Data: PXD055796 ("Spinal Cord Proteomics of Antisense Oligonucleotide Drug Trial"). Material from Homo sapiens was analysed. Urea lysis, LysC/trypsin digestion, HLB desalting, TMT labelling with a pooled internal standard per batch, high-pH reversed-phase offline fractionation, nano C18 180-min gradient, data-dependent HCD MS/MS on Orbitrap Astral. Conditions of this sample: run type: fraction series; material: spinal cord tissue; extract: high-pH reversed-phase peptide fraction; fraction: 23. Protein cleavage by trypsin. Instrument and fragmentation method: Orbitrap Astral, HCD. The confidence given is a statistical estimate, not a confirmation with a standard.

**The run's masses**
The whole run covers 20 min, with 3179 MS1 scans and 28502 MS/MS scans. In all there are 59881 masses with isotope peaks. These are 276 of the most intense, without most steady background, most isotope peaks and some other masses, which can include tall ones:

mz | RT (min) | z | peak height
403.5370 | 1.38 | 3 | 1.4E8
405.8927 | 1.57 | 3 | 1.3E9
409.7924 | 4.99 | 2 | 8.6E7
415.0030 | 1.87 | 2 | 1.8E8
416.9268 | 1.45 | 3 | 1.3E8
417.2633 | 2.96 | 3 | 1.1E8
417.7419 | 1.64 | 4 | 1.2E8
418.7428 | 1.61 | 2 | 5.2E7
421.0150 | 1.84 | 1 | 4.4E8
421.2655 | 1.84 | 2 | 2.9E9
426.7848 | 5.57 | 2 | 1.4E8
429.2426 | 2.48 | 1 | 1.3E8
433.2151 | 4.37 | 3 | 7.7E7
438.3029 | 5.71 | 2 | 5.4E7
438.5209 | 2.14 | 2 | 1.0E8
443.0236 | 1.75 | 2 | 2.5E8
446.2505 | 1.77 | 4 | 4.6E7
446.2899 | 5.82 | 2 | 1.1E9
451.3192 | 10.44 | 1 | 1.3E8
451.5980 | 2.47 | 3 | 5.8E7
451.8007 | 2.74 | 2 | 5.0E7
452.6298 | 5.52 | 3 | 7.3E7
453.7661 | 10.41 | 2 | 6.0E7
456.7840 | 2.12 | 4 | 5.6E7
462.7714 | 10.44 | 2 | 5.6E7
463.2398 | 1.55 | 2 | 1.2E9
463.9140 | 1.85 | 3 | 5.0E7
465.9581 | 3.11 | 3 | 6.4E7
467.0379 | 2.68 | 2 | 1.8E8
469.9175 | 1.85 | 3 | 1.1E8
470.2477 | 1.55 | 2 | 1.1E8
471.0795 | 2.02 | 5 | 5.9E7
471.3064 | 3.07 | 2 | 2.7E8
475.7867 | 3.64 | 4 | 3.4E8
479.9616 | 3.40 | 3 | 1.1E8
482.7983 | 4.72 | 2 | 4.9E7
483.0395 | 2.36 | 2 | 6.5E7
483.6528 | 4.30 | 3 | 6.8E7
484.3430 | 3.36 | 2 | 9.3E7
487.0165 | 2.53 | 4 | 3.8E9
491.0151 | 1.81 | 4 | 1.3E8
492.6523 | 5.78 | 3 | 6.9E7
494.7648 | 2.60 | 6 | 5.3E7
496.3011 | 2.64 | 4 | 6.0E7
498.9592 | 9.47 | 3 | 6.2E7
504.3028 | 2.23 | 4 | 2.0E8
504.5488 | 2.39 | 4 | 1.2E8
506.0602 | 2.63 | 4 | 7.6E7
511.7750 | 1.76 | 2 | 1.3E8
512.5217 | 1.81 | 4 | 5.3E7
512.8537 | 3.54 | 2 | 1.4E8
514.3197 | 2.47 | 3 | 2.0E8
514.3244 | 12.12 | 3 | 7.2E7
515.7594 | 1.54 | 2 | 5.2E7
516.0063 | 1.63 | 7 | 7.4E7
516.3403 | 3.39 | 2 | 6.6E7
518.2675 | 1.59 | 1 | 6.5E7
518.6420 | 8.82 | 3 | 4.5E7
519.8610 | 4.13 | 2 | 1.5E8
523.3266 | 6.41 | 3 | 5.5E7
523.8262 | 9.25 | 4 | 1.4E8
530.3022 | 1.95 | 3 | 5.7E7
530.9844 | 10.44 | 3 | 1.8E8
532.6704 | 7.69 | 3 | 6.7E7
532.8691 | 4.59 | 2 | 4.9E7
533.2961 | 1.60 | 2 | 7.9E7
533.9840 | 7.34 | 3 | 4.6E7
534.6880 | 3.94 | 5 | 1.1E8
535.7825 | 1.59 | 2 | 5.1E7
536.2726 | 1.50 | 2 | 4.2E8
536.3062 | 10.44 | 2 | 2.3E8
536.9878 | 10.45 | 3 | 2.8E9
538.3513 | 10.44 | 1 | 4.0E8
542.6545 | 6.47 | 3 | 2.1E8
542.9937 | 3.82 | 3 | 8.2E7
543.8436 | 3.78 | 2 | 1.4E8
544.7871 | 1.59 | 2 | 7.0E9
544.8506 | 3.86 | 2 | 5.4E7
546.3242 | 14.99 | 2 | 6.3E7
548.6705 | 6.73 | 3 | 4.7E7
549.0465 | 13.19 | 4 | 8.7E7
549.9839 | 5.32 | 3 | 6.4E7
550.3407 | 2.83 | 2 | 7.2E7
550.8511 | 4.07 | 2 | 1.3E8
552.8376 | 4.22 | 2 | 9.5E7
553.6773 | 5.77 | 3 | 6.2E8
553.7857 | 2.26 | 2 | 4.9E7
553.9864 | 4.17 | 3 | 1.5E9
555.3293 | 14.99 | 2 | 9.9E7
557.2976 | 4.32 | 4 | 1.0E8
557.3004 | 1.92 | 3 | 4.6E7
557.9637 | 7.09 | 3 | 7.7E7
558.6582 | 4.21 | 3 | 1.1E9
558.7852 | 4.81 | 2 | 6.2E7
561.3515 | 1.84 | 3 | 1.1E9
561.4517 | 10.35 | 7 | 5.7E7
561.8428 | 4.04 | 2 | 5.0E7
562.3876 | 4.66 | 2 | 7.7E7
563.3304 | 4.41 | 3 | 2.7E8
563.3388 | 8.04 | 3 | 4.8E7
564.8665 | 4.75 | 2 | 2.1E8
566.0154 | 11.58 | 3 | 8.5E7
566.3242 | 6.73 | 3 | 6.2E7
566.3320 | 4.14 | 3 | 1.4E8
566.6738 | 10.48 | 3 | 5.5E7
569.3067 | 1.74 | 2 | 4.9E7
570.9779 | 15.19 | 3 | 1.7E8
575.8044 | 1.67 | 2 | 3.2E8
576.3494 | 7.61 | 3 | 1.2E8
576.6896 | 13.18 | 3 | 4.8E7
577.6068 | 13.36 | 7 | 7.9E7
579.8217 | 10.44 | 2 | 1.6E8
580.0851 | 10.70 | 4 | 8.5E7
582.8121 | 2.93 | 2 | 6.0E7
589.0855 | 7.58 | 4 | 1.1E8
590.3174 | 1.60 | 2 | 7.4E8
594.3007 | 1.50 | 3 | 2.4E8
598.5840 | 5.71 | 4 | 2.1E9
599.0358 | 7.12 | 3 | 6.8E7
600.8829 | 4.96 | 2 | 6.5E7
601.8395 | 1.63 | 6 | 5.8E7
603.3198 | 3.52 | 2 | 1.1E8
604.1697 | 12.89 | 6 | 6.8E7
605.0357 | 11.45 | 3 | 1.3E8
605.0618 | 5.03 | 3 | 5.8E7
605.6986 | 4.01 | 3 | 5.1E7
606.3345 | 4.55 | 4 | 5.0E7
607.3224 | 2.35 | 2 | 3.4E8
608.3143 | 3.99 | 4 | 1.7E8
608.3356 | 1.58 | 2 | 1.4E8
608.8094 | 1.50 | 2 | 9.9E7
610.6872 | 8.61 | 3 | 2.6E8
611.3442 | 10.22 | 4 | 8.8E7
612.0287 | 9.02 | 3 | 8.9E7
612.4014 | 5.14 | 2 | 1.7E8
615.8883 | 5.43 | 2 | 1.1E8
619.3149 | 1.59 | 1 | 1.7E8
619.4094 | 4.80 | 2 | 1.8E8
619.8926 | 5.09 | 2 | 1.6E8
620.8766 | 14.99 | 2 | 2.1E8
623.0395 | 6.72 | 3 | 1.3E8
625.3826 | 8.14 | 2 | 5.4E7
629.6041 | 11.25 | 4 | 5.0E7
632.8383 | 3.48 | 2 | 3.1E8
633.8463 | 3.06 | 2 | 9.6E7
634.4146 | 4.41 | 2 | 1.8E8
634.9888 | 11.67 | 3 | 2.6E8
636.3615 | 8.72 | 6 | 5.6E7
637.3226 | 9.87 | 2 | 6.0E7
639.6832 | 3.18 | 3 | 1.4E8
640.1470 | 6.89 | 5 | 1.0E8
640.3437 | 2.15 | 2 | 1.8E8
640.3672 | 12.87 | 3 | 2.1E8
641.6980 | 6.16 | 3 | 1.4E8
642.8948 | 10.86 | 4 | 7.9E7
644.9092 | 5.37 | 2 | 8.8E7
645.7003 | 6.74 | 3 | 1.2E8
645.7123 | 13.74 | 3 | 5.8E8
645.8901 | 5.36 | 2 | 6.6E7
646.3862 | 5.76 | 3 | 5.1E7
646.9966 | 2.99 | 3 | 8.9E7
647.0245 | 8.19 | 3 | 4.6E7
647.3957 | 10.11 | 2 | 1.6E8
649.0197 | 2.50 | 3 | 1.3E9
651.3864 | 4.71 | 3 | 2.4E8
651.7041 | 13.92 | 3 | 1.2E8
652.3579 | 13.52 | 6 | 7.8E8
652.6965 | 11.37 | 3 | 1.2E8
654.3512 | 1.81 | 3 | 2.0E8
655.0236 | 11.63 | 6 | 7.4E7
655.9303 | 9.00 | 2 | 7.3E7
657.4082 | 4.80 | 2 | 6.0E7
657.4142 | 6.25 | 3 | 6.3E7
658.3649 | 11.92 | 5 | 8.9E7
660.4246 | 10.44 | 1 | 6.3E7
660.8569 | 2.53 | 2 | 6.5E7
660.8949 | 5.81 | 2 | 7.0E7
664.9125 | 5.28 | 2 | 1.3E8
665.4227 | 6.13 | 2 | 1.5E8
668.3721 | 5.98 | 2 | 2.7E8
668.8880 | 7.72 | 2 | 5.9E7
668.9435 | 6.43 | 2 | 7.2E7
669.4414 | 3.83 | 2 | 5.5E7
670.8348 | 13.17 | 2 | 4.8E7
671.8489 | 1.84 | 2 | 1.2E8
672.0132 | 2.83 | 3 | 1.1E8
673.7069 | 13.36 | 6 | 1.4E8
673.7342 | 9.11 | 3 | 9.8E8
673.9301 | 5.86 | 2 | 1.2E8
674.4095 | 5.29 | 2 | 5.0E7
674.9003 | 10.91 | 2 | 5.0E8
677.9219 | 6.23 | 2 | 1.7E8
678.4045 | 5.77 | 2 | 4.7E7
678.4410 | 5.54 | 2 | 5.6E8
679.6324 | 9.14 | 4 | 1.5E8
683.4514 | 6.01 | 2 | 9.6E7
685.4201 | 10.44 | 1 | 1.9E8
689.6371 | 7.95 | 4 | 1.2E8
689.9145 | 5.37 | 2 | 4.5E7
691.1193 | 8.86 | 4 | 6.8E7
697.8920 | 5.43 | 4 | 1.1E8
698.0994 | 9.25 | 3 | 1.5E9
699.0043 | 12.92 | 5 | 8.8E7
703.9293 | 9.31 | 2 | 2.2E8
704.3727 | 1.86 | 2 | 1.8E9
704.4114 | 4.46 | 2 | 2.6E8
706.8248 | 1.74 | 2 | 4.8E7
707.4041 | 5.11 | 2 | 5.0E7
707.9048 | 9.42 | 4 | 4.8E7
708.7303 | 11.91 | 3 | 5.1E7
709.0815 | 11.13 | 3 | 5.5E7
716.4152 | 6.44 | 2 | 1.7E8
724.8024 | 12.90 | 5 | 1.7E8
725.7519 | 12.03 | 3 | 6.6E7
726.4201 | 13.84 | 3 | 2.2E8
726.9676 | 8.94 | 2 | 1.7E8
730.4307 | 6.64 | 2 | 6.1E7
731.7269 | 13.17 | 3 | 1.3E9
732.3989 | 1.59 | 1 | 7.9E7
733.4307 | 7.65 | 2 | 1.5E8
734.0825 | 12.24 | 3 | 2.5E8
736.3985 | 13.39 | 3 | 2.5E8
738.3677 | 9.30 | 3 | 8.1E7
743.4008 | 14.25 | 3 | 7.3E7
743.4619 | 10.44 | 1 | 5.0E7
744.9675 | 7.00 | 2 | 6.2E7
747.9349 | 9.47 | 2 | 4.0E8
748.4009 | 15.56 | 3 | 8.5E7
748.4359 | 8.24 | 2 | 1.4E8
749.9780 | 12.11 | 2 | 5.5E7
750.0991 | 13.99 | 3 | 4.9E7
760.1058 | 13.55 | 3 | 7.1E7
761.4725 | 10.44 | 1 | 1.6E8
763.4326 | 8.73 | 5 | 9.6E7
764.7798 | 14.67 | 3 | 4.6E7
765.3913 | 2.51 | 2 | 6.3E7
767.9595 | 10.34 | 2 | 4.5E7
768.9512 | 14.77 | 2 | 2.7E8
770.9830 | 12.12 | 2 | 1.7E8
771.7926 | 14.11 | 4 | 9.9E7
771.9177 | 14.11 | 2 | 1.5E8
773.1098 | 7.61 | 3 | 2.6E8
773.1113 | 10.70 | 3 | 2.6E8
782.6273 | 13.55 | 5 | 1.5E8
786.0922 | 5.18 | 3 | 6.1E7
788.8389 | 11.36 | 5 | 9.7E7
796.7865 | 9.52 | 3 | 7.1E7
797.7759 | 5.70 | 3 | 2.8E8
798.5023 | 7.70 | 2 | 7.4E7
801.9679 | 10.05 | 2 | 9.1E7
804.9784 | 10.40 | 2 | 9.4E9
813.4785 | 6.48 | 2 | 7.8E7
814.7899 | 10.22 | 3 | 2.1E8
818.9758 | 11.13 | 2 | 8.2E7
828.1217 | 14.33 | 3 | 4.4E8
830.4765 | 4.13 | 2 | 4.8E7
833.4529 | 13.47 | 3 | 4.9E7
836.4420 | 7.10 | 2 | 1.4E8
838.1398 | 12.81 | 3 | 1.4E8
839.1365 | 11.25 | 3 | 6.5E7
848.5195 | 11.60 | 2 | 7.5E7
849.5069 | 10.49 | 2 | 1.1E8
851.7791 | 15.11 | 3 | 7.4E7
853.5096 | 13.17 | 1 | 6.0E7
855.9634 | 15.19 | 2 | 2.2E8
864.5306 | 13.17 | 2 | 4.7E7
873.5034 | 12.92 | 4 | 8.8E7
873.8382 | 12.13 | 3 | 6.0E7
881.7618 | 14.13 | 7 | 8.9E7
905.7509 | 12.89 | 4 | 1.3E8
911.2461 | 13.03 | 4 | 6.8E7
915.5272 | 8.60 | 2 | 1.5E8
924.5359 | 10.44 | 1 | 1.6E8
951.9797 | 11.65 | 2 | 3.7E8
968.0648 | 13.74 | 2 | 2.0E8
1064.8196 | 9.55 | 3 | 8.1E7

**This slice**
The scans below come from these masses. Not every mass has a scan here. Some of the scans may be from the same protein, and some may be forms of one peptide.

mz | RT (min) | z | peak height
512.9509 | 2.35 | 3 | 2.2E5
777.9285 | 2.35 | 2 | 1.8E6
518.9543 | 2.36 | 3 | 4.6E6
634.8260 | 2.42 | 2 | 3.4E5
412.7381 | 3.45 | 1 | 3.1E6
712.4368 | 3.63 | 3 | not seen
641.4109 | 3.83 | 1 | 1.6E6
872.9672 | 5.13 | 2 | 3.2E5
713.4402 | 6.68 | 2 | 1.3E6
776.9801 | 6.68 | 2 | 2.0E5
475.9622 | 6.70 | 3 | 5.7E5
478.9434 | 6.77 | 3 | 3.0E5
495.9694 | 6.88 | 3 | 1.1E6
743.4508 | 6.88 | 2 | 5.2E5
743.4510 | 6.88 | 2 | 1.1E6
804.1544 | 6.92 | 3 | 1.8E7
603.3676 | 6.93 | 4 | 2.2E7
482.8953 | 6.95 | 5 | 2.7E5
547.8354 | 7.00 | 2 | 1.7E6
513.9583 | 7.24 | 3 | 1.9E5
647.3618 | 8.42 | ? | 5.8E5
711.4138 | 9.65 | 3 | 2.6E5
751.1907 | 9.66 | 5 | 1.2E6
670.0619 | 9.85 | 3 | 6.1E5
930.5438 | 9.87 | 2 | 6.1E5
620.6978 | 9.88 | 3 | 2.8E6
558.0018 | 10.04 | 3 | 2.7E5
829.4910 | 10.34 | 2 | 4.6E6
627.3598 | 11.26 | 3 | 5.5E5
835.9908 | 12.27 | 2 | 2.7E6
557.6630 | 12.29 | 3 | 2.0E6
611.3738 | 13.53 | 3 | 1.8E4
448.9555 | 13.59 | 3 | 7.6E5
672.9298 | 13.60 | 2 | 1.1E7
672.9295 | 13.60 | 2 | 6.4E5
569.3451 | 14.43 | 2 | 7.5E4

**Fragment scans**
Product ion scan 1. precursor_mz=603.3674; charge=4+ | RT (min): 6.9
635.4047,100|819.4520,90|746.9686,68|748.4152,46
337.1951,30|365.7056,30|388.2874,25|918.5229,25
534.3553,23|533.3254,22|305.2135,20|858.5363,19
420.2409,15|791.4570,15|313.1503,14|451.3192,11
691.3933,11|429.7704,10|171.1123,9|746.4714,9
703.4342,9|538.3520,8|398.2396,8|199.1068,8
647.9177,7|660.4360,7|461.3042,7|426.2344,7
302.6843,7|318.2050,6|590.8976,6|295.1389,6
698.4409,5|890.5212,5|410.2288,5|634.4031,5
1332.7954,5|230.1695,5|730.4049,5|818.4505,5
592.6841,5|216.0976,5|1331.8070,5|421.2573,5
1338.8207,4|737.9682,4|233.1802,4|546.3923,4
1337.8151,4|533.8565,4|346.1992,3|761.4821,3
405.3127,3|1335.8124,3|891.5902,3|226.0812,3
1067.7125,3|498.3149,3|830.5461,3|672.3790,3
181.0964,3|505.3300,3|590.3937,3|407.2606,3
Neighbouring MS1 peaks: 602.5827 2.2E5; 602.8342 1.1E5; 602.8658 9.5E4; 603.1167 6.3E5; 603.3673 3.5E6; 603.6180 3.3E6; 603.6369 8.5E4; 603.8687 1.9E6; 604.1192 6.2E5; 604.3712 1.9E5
Fragment matches:
* 451.3192 = y1+
* 538.3520 = y2+
* 635.4047 = y3+
* 318.2050 = y3++
* 1067.7125 = y4+
* 534.3553 = y4++
* 590.8976 = y5++
* 647.9177 = y6++
* 698.4409 = y7++
* 746.9686 = y8++
* 498.3149 = y8+++
* 420.2409 = b1+
* 533.3254 = b2+
* 691.3933 = b4+
* 748.4152 = b5+
* 819.4520 = b6+
* 918.5229 = b7+
* 737.9682 = y8-H2O++
* 730.4049 = b5-H2O+
* 505.3300 = a2+
* 791.4570 = a6+
* 890.5212 = a7+
* 171.1123 = internal AV
* 181.0964 = internal PT-H2O
* 199.1068 = internal PT
* 216.0976 = internal TN
* 295.1389 = internal PTN-H2O
* 313.1503 = internal PTN
* 426.2344 = internal PTNL
* 546.3923 = internal LK[TMTpro]
* 660.4360 = internal NLK[TMTpro]
* 761.4821 = internal TNLK[TMTpro]
* 858.5363 = internal PTNLK[TMTpro]
* 305.2135 = whole tag
Best match: [TMTpro]-DLASGAVPTNLK[TMTpro]PSK[TMTpro] (very high, 99%)
Protein: Microtubule-associated protein 1A (MAP1A, P78559)

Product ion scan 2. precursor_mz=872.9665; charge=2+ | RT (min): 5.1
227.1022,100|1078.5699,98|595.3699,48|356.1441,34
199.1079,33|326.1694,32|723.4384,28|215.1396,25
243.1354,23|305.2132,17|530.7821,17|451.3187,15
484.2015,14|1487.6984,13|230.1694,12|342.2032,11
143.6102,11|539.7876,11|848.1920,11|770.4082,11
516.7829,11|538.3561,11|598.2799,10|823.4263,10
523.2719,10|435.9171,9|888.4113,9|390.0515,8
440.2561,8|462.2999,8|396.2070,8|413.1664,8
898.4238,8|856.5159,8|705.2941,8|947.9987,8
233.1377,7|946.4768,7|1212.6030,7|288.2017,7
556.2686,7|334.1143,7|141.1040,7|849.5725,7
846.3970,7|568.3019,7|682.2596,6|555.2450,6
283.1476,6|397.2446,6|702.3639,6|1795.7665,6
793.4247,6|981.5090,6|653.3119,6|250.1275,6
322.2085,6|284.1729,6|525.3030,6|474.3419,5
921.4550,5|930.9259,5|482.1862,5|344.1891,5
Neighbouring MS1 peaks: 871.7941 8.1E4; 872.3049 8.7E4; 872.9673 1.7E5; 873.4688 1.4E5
Fragment matches:
* 451.3187 = y1+
* 538.3561 = y2+
* 595.3699 = y3+
* 723.4384 = y4+
* 981.5090 = y6+
* 1078.5699 = y7+
* 539.7876 = y7++
* 702.3639 = y10++
* 243.1354 = b2+
* 342.2032 = b3+
* 568.3019 = b5+
* 530.7821 = y7-H2O++
* 215.1396 = a2+
* 326.1694 = internal VPE
* 356.1441 = internal PEE
* 484.2015 = internal PEEQ
* 305.2132 = whole tag
Best match: ELVPEVPEEQGSK[TMTpro] (very high, 99%)
Protein: Microtubule-associated protein 1A (MAP1A, P78559)

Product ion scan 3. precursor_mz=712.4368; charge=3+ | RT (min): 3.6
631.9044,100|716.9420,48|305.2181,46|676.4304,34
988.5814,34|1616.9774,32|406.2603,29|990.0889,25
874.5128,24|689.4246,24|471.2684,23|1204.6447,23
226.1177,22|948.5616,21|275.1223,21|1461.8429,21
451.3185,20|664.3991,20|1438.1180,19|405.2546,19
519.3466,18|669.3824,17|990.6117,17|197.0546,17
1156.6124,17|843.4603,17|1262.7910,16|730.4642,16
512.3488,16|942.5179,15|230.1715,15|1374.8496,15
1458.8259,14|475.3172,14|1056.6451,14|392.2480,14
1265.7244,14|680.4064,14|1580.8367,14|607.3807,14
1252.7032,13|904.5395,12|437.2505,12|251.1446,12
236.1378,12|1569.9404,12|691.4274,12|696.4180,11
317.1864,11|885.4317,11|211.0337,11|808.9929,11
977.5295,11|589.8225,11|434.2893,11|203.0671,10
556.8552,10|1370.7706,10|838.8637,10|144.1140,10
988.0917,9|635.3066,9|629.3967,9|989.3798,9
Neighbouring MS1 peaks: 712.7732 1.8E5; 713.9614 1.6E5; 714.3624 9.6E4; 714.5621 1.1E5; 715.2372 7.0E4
Fragment matches:
* 451.3185 = y1+
* 676.4304 = y3+
* 1262.7910 = y6+
* 631.9044 = y6++
* 696.4180 = y7++
* 1616.9774 = y9+
* 808.9929 = y9++
* 406.2603 = b1+
* 519.3466 = b2+
* 434.2893 = y1-NH3+
* 1374.8496 = y7-NH3+
Best match: [TMTpro]-TLPQEPGK[TMTpro]PQK[TMTpro] (very high, 99%)
Protein: Microtubule-associated protein 1A (MAP1A, P78559)

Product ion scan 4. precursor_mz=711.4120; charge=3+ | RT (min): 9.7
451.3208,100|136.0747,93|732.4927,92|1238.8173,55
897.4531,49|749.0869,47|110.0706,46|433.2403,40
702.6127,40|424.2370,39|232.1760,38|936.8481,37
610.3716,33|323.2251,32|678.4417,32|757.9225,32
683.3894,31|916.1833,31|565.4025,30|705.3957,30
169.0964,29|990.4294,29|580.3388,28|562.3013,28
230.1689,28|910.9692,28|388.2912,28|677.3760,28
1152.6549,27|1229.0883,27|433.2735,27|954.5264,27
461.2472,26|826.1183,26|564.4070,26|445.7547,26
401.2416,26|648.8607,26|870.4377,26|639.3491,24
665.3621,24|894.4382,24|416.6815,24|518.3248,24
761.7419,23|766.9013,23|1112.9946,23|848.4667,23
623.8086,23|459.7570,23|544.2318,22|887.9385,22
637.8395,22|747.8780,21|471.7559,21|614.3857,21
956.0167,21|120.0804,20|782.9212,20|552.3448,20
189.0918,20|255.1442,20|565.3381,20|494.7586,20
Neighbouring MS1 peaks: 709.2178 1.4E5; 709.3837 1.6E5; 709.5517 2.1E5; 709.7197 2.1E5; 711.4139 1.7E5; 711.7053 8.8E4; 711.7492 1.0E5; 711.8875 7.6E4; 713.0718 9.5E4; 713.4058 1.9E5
Fragment matches:
* 451.3208 = y1+
* 564.4070 = y2+
* 732.4927 = y4+
* 518.3248 = b2+
* 665.3621 = b3+
* 848.4667 = b5-NH3+
* 136.0747 = imm. Y
Best match: [TMTpro]-VNM[Oxidation]VTASYITPALK[TMTpro] (high, 90%)
Protein: Alpha-aminoadipic semialdehyde synthase, mitochondrial (AASS, Q9UDR5)

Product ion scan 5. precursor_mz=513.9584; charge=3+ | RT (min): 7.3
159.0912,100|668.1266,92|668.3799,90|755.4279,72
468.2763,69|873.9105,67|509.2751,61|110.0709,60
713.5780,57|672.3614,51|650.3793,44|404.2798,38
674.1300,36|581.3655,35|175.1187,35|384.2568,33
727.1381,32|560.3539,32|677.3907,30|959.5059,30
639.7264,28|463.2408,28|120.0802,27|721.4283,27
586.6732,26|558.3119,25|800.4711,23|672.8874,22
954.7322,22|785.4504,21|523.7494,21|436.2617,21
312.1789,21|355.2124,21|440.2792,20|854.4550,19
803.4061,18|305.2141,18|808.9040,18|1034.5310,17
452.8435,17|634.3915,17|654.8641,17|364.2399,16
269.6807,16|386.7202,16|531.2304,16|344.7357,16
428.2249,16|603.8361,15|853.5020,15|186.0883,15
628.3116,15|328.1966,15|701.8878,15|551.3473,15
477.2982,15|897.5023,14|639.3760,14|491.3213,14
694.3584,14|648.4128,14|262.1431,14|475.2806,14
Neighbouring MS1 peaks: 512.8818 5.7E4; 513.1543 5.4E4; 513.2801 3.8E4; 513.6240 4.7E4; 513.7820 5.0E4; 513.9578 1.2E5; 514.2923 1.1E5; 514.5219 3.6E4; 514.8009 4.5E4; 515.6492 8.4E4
Fragment matches:
* 175.1187 = y1+
* 312.1789 = y2+
* 558.3119 = y4+
* 672.3614 = y5+
* 785.4504 = y6+
* 959.5059 = y8+
* 468.2763 = b1+
* 581.3655 = b2+
* 755.4279 = b4+
* 854.4550 = y7-H2O+
* 428.2249 = y7-NH3++
* 650.3793 = b3-H2O+
* 440.2792 = a1+
* 110.0709 = imm. H
* 120.0802 = imm. F
* 305.2141 = whole tag
Best match: [TMTpro]-YLSSLNFVHR (very high, 99%)
Protein: Discoidin domain-containing receptor 2 (DDR2, Q16832)

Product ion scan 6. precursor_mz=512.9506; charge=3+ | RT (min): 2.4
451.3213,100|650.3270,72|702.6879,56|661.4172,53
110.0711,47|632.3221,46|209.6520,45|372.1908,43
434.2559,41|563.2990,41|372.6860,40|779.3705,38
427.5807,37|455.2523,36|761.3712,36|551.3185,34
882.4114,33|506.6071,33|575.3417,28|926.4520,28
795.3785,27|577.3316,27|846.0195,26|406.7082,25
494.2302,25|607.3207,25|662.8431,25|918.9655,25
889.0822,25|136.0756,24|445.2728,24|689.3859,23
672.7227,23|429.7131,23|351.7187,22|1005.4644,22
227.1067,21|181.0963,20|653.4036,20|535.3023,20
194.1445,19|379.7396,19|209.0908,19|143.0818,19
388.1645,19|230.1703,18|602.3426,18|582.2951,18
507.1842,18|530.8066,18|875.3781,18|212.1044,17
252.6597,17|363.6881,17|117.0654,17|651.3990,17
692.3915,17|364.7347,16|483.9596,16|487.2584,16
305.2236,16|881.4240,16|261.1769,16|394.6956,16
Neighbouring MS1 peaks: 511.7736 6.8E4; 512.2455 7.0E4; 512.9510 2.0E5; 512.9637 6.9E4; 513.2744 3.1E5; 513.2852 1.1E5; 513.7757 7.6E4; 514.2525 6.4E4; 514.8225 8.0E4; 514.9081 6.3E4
Fragment matches: none made
Best match: none found

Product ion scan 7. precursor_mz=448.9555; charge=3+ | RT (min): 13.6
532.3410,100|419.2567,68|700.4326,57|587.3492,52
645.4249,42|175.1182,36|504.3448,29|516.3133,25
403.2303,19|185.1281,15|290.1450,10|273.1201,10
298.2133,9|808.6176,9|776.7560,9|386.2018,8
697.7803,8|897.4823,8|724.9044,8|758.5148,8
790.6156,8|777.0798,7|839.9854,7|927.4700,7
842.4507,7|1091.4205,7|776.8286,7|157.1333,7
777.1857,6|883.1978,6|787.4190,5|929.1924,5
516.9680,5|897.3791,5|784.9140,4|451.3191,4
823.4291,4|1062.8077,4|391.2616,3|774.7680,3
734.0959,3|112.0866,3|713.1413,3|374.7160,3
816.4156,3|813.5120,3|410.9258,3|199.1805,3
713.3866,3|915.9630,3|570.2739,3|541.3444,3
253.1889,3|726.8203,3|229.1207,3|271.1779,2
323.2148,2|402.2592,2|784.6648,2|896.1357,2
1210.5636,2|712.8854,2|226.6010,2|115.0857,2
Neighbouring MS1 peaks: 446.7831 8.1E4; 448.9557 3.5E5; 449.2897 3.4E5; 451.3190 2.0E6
Fragment matches:
* 175.1182 = y1+
* 290.1450 = y2+
* 403.2303 = y3+
* 516.3133 = y4+
* 587.3492 = y5+
* 700.4326 = y6+
* 813.5120 = y7+
* 419.2567 = b1+
* 532.3410 = b2+
* 645.4249 = b3+
* 758.5148 = b4+
* 273.1201 = y2-NH3+
* 386.2018 = y3-NH3+
* 391.2616 = a1+
* 504.3448 = a2+
* 157.1333 = internal IA-CO
* 185.1281 = internal IA
* 298.2133 = internal IIA
* 112.0866 = imm. R-NH3
Best match: [TMTpro]-NIIIALIDR (very high, 99%)
Protein: Vacuolar protein sorting-associated protein 35 (VPS35, Q96QK1)

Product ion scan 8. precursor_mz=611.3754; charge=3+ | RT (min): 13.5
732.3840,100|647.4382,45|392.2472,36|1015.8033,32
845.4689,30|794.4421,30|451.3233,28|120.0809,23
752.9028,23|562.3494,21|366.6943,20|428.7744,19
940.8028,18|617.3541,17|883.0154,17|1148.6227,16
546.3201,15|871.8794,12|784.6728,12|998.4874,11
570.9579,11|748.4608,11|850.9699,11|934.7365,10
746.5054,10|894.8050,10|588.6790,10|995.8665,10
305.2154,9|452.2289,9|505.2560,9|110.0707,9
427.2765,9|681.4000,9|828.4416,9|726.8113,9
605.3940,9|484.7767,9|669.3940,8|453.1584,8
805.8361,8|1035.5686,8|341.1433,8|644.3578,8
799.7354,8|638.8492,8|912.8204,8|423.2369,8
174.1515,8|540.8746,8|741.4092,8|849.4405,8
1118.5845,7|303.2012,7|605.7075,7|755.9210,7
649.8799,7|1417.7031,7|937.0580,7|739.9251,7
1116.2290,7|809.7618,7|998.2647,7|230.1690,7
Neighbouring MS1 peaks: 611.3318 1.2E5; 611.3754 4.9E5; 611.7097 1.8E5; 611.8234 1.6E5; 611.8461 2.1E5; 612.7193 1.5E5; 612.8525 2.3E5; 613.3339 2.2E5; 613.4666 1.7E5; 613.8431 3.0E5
Fragment matches:
* 451.3233 = y1+
* 647.4382 = y3+
* 746.5054 = y4+
* 392.2472 = b1+
* 546.3201 = b3+
* 617.3541 = b4+
* 732.3840 = b5+
* 845.4689 = b6+
* 428.7744 = y5-H2O++
* 605.7075 = parent-NH3+++
* 341.1433 = internal PGAD
* 305.2154 = whole tag
Best match: [TMTpro]-SPGADLLQVLT[Dehydrated]K[TMTpro] (high, 90%)
Protein: Triokinase/FMN cyclase (TKFC, Q3LXA3)

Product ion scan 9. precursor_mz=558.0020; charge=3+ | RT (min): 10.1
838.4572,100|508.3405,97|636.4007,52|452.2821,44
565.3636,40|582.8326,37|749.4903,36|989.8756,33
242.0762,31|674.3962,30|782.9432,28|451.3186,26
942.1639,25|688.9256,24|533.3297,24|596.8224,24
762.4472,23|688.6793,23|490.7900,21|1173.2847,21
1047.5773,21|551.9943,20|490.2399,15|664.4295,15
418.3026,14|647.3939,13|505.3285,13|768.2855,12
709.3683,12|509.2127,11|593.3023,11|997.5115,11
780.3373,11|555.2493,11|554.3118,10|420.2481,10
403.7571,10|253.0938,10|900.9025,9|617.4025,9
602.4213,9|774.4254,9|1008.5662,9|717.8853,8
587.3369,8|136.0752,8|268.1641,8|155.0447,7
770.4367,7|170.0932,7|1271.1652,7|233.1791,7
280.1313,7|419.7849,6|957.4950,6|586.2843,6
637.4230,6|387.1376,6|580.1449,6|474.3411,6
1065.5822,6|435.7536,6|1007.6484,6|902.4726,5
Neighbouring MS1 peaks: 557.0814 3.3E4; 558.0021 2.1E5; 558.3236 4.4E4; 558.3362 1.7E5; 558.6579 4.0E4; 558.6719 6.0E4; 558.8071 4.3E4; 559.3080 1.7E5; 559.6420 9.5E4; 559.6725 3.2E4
Fragment matches:
* 451.3186 = y1+
* 508.3405 = y2+
* 664.4295 = y4+
* 554.3118 = y9++
* 452.2821 = b1+
* 565.3636 = b2+
* 636.4007 = b3+
* 749.4903 = b4+
* 1008.5662 = b7+
* 1065.5822 = b8+
* 1047.5773 = b8-H2O+
* 551.9943 = parent-H2O+++
Best match: [TMTpro]-FLALGDSGVGK[TMTpro] (very high, 99%)
Protein: Ras-related protein Rab-27A (RAB27A, P51159)

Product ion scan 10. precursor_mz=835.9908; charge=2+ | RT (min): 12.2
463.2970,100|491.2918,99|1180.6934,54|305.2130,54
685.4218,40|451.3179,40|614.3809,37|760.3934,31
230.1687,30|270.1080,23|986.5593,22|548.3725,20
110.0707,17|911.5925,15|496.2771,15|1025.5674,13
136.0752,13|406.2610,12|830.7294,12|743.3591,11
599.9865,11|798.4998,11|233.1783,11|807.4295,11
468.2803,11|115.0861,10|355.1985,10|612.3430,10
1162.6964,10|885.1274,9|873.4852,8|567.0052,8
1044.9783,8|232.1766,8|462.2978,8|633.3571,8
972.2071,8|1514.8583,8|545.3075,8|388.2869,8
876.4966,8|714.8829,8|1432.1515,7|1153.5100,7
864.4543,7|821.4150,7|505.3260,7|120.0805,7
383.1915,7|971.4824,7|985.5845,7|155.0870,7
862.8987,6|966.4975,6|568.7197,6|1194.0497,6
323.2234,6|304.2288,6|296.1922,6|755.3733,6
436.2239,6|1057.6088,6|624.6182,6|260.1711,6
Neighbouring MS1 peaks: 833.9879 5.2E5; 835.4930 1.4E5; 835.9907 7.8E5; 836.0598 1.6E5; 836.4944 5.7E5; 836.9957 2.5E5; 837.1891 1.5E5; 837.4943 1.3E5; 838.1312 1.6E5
Fragment matches:
* 451.3179 = y1+
* 614.3809 = y2+
* 685.4218 = y3+
* 798.4998 = y4+
* 911.5925 = y5+
* 1180.6934 = y8+
* 491.2918 = b1+
* 760.3934 = b4+
* 873.4852 = b5+
* 986.5593 = b6+
* 1057.6088 = b7+
* 1162.6964 = y8-H2O+
* 463.2970 = a1+
* 270.1080 = internal PGD
* 383.1915 = internal PGDI
* 496.2771 = internal PGDIL
* 136.0752 = imm. Y
* 305.2130 = whole tag
Best match: [TMTpro]-WPGDILAYK[TMTpro] (very high, 99%)
Protein: ATP-binding cassette sub-family F member 2 (ABCF2, Q9UG63)

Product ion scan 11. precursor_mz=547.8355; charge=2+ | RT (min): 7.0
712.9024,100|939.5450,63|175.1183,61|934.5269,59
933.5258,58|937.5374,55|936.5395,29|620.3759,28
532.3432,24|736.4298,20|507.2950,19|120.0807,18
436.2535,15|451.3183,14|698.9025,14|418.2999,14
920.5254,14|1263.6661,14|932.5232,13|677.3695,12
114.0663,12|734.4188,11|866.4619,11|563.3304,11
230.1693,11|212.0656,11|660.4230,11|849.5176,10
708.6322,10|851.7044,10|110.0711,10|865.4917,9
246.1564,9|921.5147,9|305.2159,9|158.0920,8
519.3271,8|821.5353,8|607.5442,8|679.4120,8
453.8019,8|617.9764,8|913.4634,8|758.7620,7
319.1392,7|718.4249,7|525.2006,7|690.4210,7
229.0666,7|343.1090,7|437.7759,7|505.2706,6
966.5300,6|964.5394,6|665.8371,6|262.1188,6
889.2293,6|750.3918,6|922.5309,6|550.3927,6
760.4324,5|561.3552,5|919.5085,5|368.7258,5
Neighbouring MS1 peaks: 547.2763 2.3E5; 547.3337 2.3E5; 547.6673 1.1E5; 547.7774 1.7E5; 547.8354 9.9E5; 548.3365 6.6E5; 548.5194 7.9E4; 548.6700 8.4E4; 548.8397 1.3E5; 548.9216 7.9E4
Fragment matches:
* 175.1183 = y1+
* 246.1564 = y2+
* 563.3304 = y5+
* 677.3695 = y6+
* 418.2999 = b1+
* 532.3432 = b2+
* 679.4120 = b3+
* 736.4298 = b4+
* 849.5176 = b5+
* 158.0920 = y1-NH3+
* 718.4249 = b4-H2O+
* 319.1392 = internal NFG
* 120.0807 = imm. F
* 305.2159 = whole tag
Best match: [TMTpro]-LNFGLAR (very high, 99%)
Protein: Triokinase/FMN cyclase (TKFC, Q3LXA3)

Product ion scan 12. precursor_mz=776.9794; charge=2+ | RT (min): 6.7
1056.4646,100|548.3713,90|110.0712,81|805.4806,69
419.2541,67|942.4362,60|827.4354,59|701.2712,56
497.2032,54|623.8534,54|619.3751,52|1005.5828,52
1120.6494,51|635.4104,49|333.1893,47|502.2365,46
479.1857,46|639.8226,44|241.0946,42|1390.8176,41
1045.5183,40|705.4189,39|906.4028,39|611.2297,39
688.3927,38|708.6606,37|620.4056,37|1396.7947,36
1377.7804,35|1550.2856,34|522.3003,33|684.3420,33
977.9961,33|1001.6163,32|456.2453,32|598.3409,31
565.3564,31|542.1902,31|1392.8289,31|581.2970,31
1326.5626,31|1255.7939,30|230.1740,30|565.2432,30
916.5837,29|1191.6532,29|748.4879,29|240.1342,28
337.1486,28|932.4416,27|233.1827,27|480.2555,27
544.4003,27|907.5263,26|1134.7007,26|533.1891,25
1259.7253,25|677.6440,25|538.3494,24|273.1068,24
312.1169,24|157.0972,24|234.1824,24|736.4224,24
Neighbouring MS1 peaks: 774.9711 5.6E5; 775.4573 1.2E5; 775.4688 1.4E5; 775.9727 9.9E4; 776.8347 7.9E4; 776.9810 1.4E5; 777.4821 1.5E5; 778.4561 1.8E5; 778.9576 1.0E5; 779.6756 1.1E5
Fragment matches:
* 548.3713 = y2+
* 635.4104 = y3+
* 748.4879 = y4+
* 1134.7007 = y8+
* 419.2541 = b1+
* 619.3751 = b3+
* 805.4806 = b5+
* 1005.5828 = b7+
* 916.5837 = y6-H2O+
* 688.3927 = b4-H2O+
Best match: [TMTpro]-NSLSVLSPK[TMTpro] (very high, 98%)
Protein: Volume-regulated anion channel subunit LRRC8C (LRRC8C, Q8TDW0)

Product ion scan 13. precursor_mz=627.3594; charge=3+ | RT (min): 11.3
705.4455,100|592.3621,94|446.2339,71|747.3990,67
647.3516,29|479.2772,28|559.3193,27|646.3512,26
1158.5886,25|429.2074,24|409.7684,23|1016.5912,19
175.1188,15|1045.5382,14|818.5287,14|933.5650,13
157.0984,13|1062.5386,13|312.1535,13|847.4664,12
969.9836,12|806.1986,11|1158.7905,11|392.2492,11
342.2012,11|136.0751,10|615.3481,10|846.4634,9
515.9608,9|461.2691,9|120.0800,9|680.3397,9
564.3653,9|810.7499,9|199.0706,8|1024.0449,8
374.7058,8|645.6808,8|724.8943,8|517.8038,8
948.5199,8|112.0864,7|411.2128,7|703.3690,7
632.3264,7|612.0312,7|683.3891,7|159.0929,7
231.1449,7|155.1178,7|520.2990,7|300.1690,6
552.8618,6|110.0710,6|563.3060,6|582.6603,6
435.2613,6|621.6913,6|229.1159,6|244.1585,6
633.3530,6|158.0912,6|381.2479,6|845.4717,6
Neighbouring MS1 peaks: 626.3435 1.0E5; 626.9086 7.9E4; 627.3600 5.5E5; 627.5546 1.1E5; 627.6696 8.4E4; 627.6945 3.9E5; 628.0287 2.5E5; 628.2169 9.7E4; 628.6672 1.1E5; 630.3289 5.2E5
Fragment matches:
* 175.1188 = y1+
* 446.2339 = y4+
* 559.3193 = y5+
* 646.3512 = y6+
* 747.3990 = y7+
* 846.4634 = y8+
* 1062.5386 = y10+
* 392.2492 = b1+
* 479.2772 = b2+
* 592.3621 = b3+
* 705.4455 = b4+
* 818.5287 = b5+
* 933.5650 = b6+
* 158.0912 = y1-NH3+
* 429.2074 = y4-NH3+
* 1158.5886 = y11-NH3+
* 461.2691 = b2-H2O+
* 1016.5912 = b7-H2O+
* 564.3653 = a3+
* 229.1159 = internal LD
* 342.2012 = internal LLD
* 112.0864 = imm. R-NH3
Best match: [TMTpro]-SSLLLDTVTSIPSSR (very high, 99%)
Protein: Microtubule-associated protein 1A (MAP1A, P78559)

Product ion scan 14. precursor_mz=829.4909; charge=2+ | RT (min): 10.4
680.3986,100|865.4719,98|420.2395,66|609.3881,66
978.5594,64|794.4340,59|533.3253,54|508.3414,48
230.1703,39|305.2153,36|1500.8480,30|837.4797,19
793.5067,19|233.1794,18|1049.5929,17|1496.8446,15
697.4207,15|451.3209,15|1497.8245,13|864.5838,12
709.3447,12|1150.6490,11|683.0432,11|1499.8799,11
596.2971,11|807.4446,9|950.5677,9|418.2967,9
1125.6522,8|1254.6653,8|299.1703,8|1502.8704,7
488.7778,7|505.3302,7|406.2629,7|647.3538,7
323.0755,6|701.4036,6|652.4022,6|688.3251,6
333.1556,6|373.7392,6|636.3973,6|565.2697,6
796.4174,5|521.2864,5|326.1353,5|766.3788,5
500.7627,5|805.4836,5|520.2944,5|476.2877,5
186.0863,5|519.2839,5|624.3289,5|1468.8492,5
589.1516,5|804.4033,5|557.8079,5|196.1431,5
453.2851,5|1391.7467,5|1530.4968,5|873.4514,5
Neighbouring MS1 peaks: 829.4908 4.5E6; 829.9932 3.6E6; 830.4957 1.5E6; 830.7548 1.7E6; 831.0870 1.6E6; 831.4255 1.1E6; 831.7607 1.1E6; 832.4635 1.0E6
Fragment matches:
* 451.3209 = y1+
* 508.3414 = y2+
* 609.3881 = y3+
* 793.5067 = y5+
* 1125.6522 = y8+
* 420.2395 = b1+
* 533.3253 = b2+
* 680.3986 = b3+
* 794.4340 = b4+
* 865.4719 = b5+
* 978.5594 = b6+
* 1049.5929 = b7+
* 1150.6490 = b8+
* 505.3302 = a2+
* 652.4022 = a3+
* 837.4797 = a5+
* 950.5677 = a6+
* 186.0863 = internal NA
* 299.1703 = internal NAI
* 333.1556 = internal FNA
* 305.2153 = whole tag
Best match: [TMTpro]-DLFNAIATGK[TMTpro] (very high, 99%)
Protein: Catalase (CAT, P04040)

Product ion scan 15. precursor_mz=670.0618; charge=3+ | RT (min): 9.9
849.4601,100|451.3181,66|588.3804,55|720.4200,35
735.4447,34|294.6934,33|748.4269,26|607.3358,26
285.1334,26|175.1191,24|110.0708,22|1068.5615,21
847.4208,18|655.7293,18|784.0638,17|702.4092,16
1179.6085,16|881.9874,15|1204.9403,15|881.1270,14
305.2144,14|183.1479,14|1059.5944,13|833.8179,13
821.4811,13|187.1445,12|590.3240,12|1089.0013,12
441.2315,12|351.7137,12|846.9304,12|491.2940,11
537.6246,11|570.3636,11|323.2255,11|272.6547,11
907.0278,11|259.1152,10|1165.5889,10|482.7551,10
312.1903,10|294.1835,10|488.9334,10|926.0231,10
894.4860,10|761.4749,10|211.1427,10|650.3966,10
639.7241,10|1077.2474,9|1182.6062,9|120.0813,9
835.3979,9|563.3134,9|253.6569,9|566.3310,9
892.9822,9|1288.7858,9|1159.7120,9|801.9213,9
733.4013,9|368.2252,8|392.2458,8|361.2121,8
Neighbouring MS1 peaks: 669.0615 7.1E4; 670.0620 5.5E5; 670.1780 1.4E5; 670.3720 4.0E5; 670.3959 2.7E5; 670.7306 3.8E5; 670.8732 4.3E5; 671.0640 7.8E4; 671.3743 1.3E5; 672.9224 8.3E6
Fragment matches:
* 451.3181 = y1+
* 588.3804 = y2+
* 294.6934 = y2++
* 735.4447 = y3+
* 368.2252 = y3++
* 1159.7120 = y7+
* 392.2458 = b1+
* 607.3358 = b3+
* 720.4200 = b4+
* 849.4601 = b5+
* 1059.5944 = b7+
* 570.3636 = y2-H2O+
* 702.4092 = b4-H2O+
* 183.1479 = internal PL-CO
* 211.1427 = internal PL
* 285.1334 = internal FH
* 312.1903 = internal PLT
* 441.2315 = internal TIEP
* 110.0708 = imm. H
* 120.0813 = imm. F
* 305.2144 = whole tag
Best match: [TMTpro]-SNTIEPLTLFHK[TMTpro] (very high, 99%)
Protein: Microtubule-associated protein 1A (MAP1A, P78559)

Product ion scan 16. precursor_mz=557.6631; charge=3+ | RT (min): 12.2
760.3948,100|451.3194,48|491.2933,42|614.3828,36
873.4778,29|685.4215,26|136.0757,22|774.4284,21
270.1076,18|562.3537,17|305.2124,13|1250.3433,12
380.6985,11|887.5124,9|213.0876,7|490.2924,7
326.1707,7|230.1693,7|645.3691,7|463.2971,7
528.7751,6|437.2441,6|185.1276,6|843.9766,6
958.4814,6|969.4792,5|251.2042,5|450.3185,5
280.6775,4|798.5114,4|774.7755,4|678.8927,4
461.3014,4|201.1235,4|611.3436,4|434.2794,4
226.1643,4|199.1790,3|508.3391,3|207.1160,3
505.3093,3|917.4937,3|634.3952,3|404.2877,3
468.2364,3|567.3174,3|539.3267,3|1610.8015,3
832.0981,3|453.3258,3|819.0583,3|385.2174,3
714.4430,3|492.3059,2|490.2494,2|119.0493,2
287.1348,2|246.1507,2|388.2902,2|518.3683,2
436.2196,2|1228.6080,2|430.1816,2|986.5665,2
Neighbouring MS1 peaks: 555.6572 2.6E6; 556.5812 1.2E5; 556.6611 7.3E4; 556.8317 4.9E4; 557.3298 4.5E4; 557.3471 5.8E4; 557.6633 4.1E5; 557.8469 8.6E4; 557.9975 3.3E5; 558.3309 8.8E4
Same neutral mass as scan 10, in a different charge state and at about the same time. The peaks in common include that scan's b1+, b4+, b5+, b6+, y1+, y2+, y3+ and y4+.
Fragment matches:
* 451.3194 = y1+
* 226.1643 = y1++
* 614.3828 = y2+
* 685.4215 = y3+
* 798.5114 = y4+
* 491.2933 = b1+
* 645.3691 = b3+
* 760.3948 = b4+
* 873.4778 = b5+
* 986.5665 = b6+
* 463.2971 = a1+
* 185.1276 = internal LA
* 270.1076 = internal PGD
* 567.3174 = internal PGDILA
* 136.0757 = imm. Y
* 305.2124 = whole tag
Best match: [TMTpro]-WPGDILAYK[TMTpro] (very high, 99%)
Protein: ATP-binding cassette sub-family F member 2 (ABCF2, Q9UG63)

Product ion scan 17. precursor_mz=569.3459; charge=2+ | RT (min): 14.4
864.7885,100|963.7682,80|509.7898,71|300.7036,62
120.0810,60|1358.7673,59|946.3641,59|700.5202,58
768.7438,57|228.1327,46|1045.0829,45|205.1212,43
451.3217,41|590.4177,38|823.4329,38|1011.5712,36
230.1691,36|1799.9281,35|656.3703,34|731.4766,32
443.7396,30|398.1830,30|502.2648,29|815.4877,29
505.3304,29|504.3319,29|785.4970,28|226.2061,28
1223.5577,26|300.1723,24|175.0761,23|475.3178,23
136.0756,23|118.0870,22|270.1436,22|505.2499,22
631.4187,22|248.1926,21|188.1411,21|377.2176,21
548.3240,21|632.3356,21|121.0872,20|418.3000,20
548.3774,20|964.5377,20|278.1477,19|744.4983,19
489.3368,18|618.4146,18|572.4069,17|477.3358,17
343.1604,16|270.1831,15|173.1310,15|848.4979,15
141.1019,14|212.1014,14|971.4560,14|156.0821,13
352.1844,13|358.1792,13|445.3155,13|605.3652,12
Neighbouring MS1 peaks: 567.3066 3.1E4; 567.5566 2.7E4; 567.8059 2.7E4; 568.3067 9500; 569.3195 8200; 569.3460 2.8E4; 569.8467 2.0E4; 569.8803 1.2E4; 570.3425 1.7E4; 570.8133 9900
Fragment matches:
* 118.0870 = y1+
* 205.1212 = y2+
* 352.1844 = y3+
* 418.3000 = b1+
* 505.3304 = b2+
* 618.4146 = b3+
* 502.2648 = y5-H2O+
* 477.3358 = a2+
* 590.4177 = a3+
* 120.0810 = imm. F
Best match: [TMTpro]-ISIPAFSV (moderate, 70%); alternatively another sequence or form (very low, 30%)
Protein: GRAM domain-containing protein 2B (GRAMD2B, Q96HH9), if the peptide is right

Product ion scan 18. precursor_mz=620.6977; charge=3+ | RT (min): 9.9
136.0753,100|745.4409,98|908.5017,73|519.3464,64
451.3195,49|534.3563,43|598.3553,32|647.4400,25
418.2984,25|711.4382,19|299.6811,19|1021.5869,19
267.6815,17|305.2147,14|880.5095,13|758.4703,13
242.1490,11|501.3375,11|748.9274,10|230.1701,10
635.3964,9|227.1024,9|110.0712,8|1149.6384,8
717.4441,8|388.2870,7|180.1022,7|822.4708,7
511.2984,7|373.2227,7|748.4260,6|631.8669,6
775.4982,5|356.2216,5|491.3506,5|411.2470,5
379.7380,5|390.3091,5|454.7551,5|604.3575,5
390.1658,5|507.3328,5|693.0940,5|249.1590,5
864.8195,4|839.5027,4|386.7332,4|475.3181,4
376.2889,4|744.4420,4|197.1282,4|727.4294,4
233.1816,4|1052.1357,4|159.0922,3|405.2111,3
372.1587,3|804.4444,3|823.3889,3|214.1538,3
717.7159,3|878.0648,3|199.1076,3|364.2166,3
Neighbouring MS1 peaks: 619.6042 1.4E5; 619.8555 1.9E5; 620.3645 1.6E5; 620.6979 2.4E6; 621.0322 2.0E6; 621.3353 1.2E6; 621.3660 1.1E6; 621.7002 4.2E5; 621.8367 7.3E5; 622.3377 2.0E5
Fragment matches:
* 451.3195 = y1+
* 598.3553 = y2+
* 299.6811 = y2++
* 711.4382 = y3+
* 356.2216 = y3++
* 839.5027 = y4+
* 418.2984 = b1+
* 519.3464 = b2+
* 745.4409 = b4+
* 908.5017 = b5+
* 1021.5869 = b6+
* 1149.6384 = b7+
* 534.3563 = y2-CH4SO+
* 267.6815 = y2-CH4SO++
* 647.4400 = y3-CH4SO+
* 775.4982 = y4-CH4SO+
* 822.4708 = y4-NH3+
* 501.3375 = b2-H2O+
* 727.4294 = b4-H2O+
* 491.3506 = a2+
* 717.4441 = a4+
* 880.5095 = a5+
* 199.1076 = internal TP
* 214.1538 = internal LQ-CO
* 227.1024 = internal PE
* 242.1490 = internal LQ
* 390.1658 = internal PEY
* 405.2111 = internal YLQ
* 136.0753 = imm. Y
* 305.2147 = whole tag
Best match: [TMTpro]-LTPEYLQLM[Oxidation]K[TMTpro] (very high, 99%)
Protein: Erlin-2 (ERLIN2, O94905)

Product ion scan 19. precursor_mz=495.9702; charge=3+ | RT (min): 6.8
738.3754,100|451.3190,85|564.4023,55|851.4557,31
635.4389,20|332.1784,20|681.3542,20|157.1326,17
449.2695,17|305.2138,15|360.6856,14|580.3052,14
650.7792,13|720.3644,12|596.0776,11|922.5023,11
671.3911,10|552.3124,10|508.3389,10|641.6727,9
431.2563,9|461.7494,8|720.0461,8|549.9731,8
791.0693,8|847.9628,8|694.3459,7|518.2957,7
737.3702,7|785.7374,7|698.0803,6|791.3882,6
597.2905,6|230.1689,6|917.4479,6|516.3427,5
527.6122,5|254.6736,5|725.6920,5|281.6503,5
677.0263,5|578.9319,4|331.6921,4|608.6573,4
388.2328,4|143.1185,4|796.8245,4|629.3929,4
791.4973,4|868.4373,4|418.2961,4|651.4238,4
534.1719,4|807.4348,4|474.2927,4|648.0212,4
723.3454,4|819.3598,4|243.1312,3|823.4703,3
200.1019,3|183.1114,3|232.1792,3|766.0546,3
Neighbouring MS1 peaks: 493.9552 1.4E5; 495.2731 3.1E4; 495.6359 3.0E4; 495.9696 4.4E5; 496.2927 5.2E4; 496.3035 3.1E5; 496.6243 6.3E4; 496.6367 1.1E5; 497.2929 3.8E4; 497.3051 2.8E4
Fragment matches:
* 451.3190 = y1+
* 564.4023 = y2+
* 635.4389 = y3+
* 449.2695 = b2+
* 580.3052 = b3+
* 681.3542 = b4+
* 738.3754 = b5+
* 851.4557 = b6+
* 922.5023 = b7+
* 431.2563 = b2-H2O+
* 720.3644 = b5-H2O+
* 552.3124 = a3+
* 305.2138 = whole tag
Best match: [TMTpro]-GSMTGLALK[TMTpro] (very high, 99%)
Protein: Matrilin-2 (MATN2, O00339)

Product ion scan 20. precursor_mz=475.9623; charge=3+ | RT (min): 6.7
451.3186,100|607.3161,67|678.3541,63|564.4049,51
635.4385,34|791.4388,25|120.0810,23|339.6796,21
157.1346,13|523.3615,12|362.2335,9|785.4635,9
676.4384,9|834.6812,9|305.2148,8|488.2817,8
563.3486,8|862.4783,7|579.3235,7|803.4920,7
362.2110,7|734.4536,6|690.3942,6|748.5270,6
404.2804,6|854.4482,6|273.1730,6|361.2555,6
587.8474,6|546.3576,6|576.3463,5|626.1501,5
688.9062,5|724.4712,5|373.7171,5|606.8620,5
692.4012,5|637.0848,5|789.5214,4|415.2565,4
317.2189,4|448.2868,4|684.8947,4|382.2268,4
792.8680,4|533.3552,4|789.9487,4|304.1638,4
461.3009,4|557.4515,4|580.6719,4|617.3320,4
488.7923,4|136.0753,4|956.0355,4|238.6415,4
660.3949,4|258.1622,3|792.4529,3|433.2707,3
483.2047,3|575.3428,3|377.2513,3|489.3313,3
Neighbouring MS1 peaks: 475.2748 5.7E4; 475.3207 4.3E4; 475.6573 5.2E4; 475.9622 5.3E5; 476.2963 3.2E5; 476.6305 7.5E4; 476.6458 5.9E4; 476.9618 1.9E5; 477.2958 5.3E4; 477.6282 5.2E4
Fragment matches:
* 451.3186 = y1+
* 564.4049 = y2+
* 635.4385 = y3+
* 748.5270 = y4+
* 362.2335 = b1+
* 607.3161 = b3+
* 678.3541 = b4+
* 791.4388 = b5+
* 862.4783 = b6+
* 448.2868 = a2+
* 579.3235 = a3+
* 305.2148 = whole tag
Best match: [TMTpro]-GNMALAIK[TMTpro] (very high, 99%)
Protein: Hydroxysteroid dehydrogenase-like protein 2 (HSDL2, Q6YN16)

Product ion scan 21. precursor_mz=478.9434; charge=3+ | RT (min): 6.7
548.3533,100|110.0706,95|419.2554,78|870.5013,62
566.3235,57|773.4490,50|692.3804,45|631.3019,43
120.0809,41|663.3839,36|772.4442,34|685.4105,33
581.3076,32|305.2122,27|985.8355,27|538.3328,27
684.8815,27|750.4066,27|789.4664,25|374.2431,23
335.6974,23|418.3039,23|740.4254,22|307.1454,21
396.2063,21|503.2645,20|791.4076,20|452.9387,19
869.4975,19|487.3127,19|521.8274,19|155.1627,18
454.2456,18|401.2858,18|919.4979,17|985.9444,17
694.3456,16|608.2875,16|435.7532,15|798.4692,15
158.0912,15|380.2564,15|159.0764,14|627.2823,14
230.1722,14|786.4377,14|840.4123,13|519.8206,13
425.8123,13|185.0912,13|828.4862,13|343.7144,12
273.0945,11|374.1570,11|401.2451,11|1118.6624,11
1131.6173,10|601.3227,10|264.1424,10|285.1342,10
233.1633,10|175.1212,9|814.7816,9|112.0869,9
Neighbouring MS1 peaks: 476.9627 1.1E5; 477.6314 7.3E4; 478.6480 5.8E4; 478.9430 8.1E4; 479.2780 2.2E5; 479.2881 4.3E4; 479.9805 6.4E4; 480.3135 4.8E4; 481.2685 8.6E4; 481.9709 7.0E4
Fragment matches:
* 175.1212 = y1+
* 401.2858 = y3+
* 548.3533 = y4+
* 685.4105 = y5+
* 772.4442 = y6+
* 869.4975 = y7+
* 419.2554 = b1+
* 566.3235 = b2+
* 750.4066 = b4+
* 158.0912 = y1-NH3+
* 538.3328 = a2+
* 374.2431 = internal FLL
* 110.0706 = imm. H
* 112.0869 = imm. R-NH3
* 120.0809 = imm. F
* 305.2122 = whole tag
Best match: [TMTpro]-NFPSHFLLR (very high, 99%)
Protein: F-box only protein 21 (FBXO21, O94952)

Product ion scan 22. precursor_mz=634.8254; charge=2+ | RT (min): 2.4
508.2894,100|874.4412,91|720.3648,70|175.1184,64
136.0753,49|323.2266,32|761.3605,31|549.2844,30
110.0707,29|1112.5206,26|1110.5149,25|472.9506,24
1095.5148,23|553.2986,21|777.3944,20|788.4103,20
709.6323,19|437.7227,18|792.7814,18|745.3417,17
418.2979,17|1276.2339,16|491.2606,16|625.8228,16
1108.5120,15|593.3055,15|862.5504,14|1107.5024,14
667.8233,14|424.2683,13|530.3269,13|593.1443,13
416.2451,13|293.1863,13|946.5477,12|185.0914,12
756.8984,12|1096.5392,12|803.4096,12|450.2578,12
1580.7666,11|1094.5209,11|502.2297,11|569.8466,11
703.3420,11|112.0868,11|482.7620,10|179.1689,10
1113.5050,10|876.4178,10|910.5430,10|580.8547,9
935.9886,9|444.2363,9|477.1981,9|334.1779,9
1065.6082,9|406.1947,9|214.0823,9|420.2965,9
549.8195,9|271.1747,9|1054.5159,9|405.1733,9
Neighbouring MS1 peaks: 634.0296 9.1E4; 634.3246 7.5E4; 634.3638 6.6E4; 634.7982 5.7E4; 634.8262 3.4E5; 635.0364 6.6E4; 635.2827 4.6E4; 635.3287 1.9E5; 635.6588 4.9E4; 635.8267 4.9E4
Fragment matches: none made
Best match: unassigned

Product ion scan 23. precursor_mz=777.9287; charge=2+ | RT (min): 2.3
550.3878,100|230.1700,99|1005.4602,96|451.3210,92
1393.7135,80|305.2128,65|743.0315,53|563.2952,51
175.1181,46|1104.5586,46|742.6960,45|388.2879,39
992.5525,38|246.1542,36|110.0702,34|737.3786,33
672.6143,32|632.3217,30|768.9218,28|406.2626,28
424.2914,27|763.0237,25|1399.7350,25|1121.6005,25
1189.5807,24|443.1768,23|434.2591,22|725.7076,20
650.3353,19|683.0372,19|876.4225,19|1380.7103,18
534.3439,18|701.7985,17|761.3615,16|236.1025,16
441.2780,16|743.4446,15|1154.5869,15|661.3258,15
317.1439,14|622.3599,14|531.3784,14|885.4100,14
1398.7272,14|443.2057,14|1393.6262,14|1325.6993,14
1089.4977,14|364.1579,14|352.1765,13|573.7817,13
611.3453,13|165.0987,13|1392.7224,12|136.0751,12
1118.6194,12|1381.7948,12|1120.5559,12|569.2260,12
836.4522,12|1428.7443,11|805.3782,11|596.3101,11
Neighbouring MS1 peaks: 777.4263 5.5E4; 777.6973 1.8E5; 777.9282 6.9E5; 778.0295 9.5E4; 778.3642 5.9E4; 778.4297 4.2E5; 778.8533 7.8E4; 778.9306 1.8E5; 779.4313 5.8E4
Fragment matches:
* 451.3210 = y1+
* 550.3878 = y2+
* 992.5525 = y6+
* 1121.6005 = y7+
* 434.2591 = b1+
* 563.2952 = b2+
* 650.3353 = b3+
* 876.4225 = b5+
* 1005.4602 = b6+
* 1104.5586 = b7+
* 632.3217 = b3-H2O+
* 761.3615 = b4-H2O+
* 406.2626 = a1+
* 768.9218 = parent-H2O++
* 443.1768 = internal ESEP
* 305.2128 = whole tag
Best match: [TMTpro]-EESEPEVK[TMTpro] (very high, 98%)
Protein: Microtubule-associated protein 1A (MAP1A, P78559)

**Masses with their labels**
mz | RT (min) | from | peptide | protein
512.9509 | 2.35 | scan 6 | no label | -
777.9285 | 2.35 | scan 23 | [TMTpro]-EESEPEVK[TMTpro] | MAP1A
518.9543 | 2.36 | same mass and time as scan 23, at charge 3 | [TMTpro]-EESEPEVK[TMTpro] | MAP1A
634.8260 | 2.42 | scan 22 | no label | -
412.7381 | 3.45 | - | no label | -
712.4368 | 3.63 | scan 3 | [TMTpro]-TLPQEPGK[TMTpro]PQK[TMTpro] | MAP1A
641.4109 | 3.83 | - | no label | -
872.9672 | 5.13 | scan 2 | ELVPEVPEEQGSK[TMTpro] | MAP1A
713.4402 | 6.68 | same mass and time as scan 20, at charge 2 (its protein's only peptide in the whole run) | [TMTpro]-GNMALAIK[TMTpro] | HSDL2 (rests on one peptide)
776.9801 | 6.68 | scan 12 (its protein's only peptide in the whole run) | [TMTpro]-NSLSVLSPK[TMTpro] | LRRC8C (rests on one peptide)
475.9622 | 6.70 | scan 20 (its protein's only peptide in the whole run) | [TMTpro]-GNMALAIK[TMTpro] | HSDL2 (rests on one peptide)
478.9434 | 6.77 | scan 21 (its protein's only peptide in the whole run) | [TMTpro]-NFPSHFLLR | FBXO21 (rests on one peptide)
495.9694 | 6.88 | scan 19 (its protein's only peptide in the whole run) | [TMTpro]-GSMTGLALK[TMTpro] | MATN2 (rests on one peptide)
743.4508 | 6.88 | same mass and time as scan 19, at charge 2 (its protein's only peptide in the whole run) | [TMTpro]-GSMTGLALK[TMTpro] | MATN2 (rests on one peptide)
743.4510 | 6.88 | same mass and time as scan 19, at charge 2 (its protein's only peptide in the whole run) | [TMTpro]-GSMTGLALK[TMTpro] | MATN2 (rests on one peptide)
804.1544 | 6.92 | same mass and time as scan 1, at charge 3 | [TMTpro]-DLASGAVPTNLK[TMTpro]PSK[TMTpro] | MAP1A
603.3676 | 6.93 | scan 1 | [TMTpro]-DLASGAVPTNLK[TMTpro]PSK[TMTpro] | MAP1A
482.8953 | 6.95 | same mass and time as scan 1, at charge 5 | [TMTpro]-DLASGAVPTNLK[TMTpro]PSK[TMTpro] | MAP1A
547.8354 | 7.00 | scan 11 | [TMTpro]-LNFGLAR | TKFC
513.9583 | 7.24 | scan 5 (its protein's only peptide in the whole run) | [TMTpro]-YLSSLNFVHR | DDR2 (rests on one peptide)
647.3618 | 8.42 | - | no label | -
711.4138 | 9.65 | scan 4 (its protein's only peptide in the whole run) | [TMTpro]-VNM[Oxidation]VTASYITPALK[TMTpro] | AASS (rests on one peptide)
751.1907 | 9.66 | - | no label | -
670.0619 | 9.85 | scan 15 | [TMTpro]-SNTIEPLTLFHK[TMTpro] | MAP1A
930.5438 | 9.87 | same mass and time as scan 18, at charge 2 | [TMTpro]-LTPEYLQLM[Oxidation]K[TMTpro] | ERLIN2
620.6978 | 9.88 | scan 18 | [TMTpro]-LTPEYLQLM[Oxidation]K[TMTpro] | ERLIN2
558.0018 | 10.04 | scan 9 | [TMTpro]-FLALGDSGVGK[TMTpro] | RAB27A
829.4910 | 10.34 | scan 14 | [TMTpro]-DLFNAIATGK[TMTpro] | CAT
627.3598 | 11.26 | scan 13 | [TMTpro]-SSLLLDTVTSIPSSR | MAP1A
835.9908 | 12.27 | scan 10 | [TMTpro]-WPGDILAYK[TMTpro] | ABCF2
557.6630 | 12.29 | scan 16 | [TMTpro]-WPGDILAYK[TMTpro] | ABCF2
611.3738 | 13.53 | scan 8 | [TMTpro]-SPGADLLQVLT[Dehydrated]K[TMTpro] | TKFC
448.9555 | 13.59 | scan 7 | [TMTpro]-NIIIALIDR | VPS35
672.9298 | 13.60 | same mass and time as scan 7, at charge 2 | [TMTpro]-NIIIALIDR | VPS35
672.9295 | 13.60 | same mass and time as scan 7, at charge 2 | [TMTpro]-NIIIALIDR | VPS35
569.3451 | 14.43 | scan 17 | [TMTpro]-ISIPAFSV (uncertain) | GRAMD2B, if the peptide is right

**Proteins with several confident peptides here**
- Scans 1, 2, 3, 13, 15 and 23: 6 peptides of Microtubule-associated protein 1A (MAP1A, P78559). These scans cover residues 181-192, 298-312, 594-606, 642-649, 865-879 and 1124-1134 of its 2803 residues.
- Scans 8 and 11: 2 peptides of Triokinase/FMN cyclase (TKFC, Q3LXA3). These scans cover residues 116-122 and 511-522 of its 575 residues.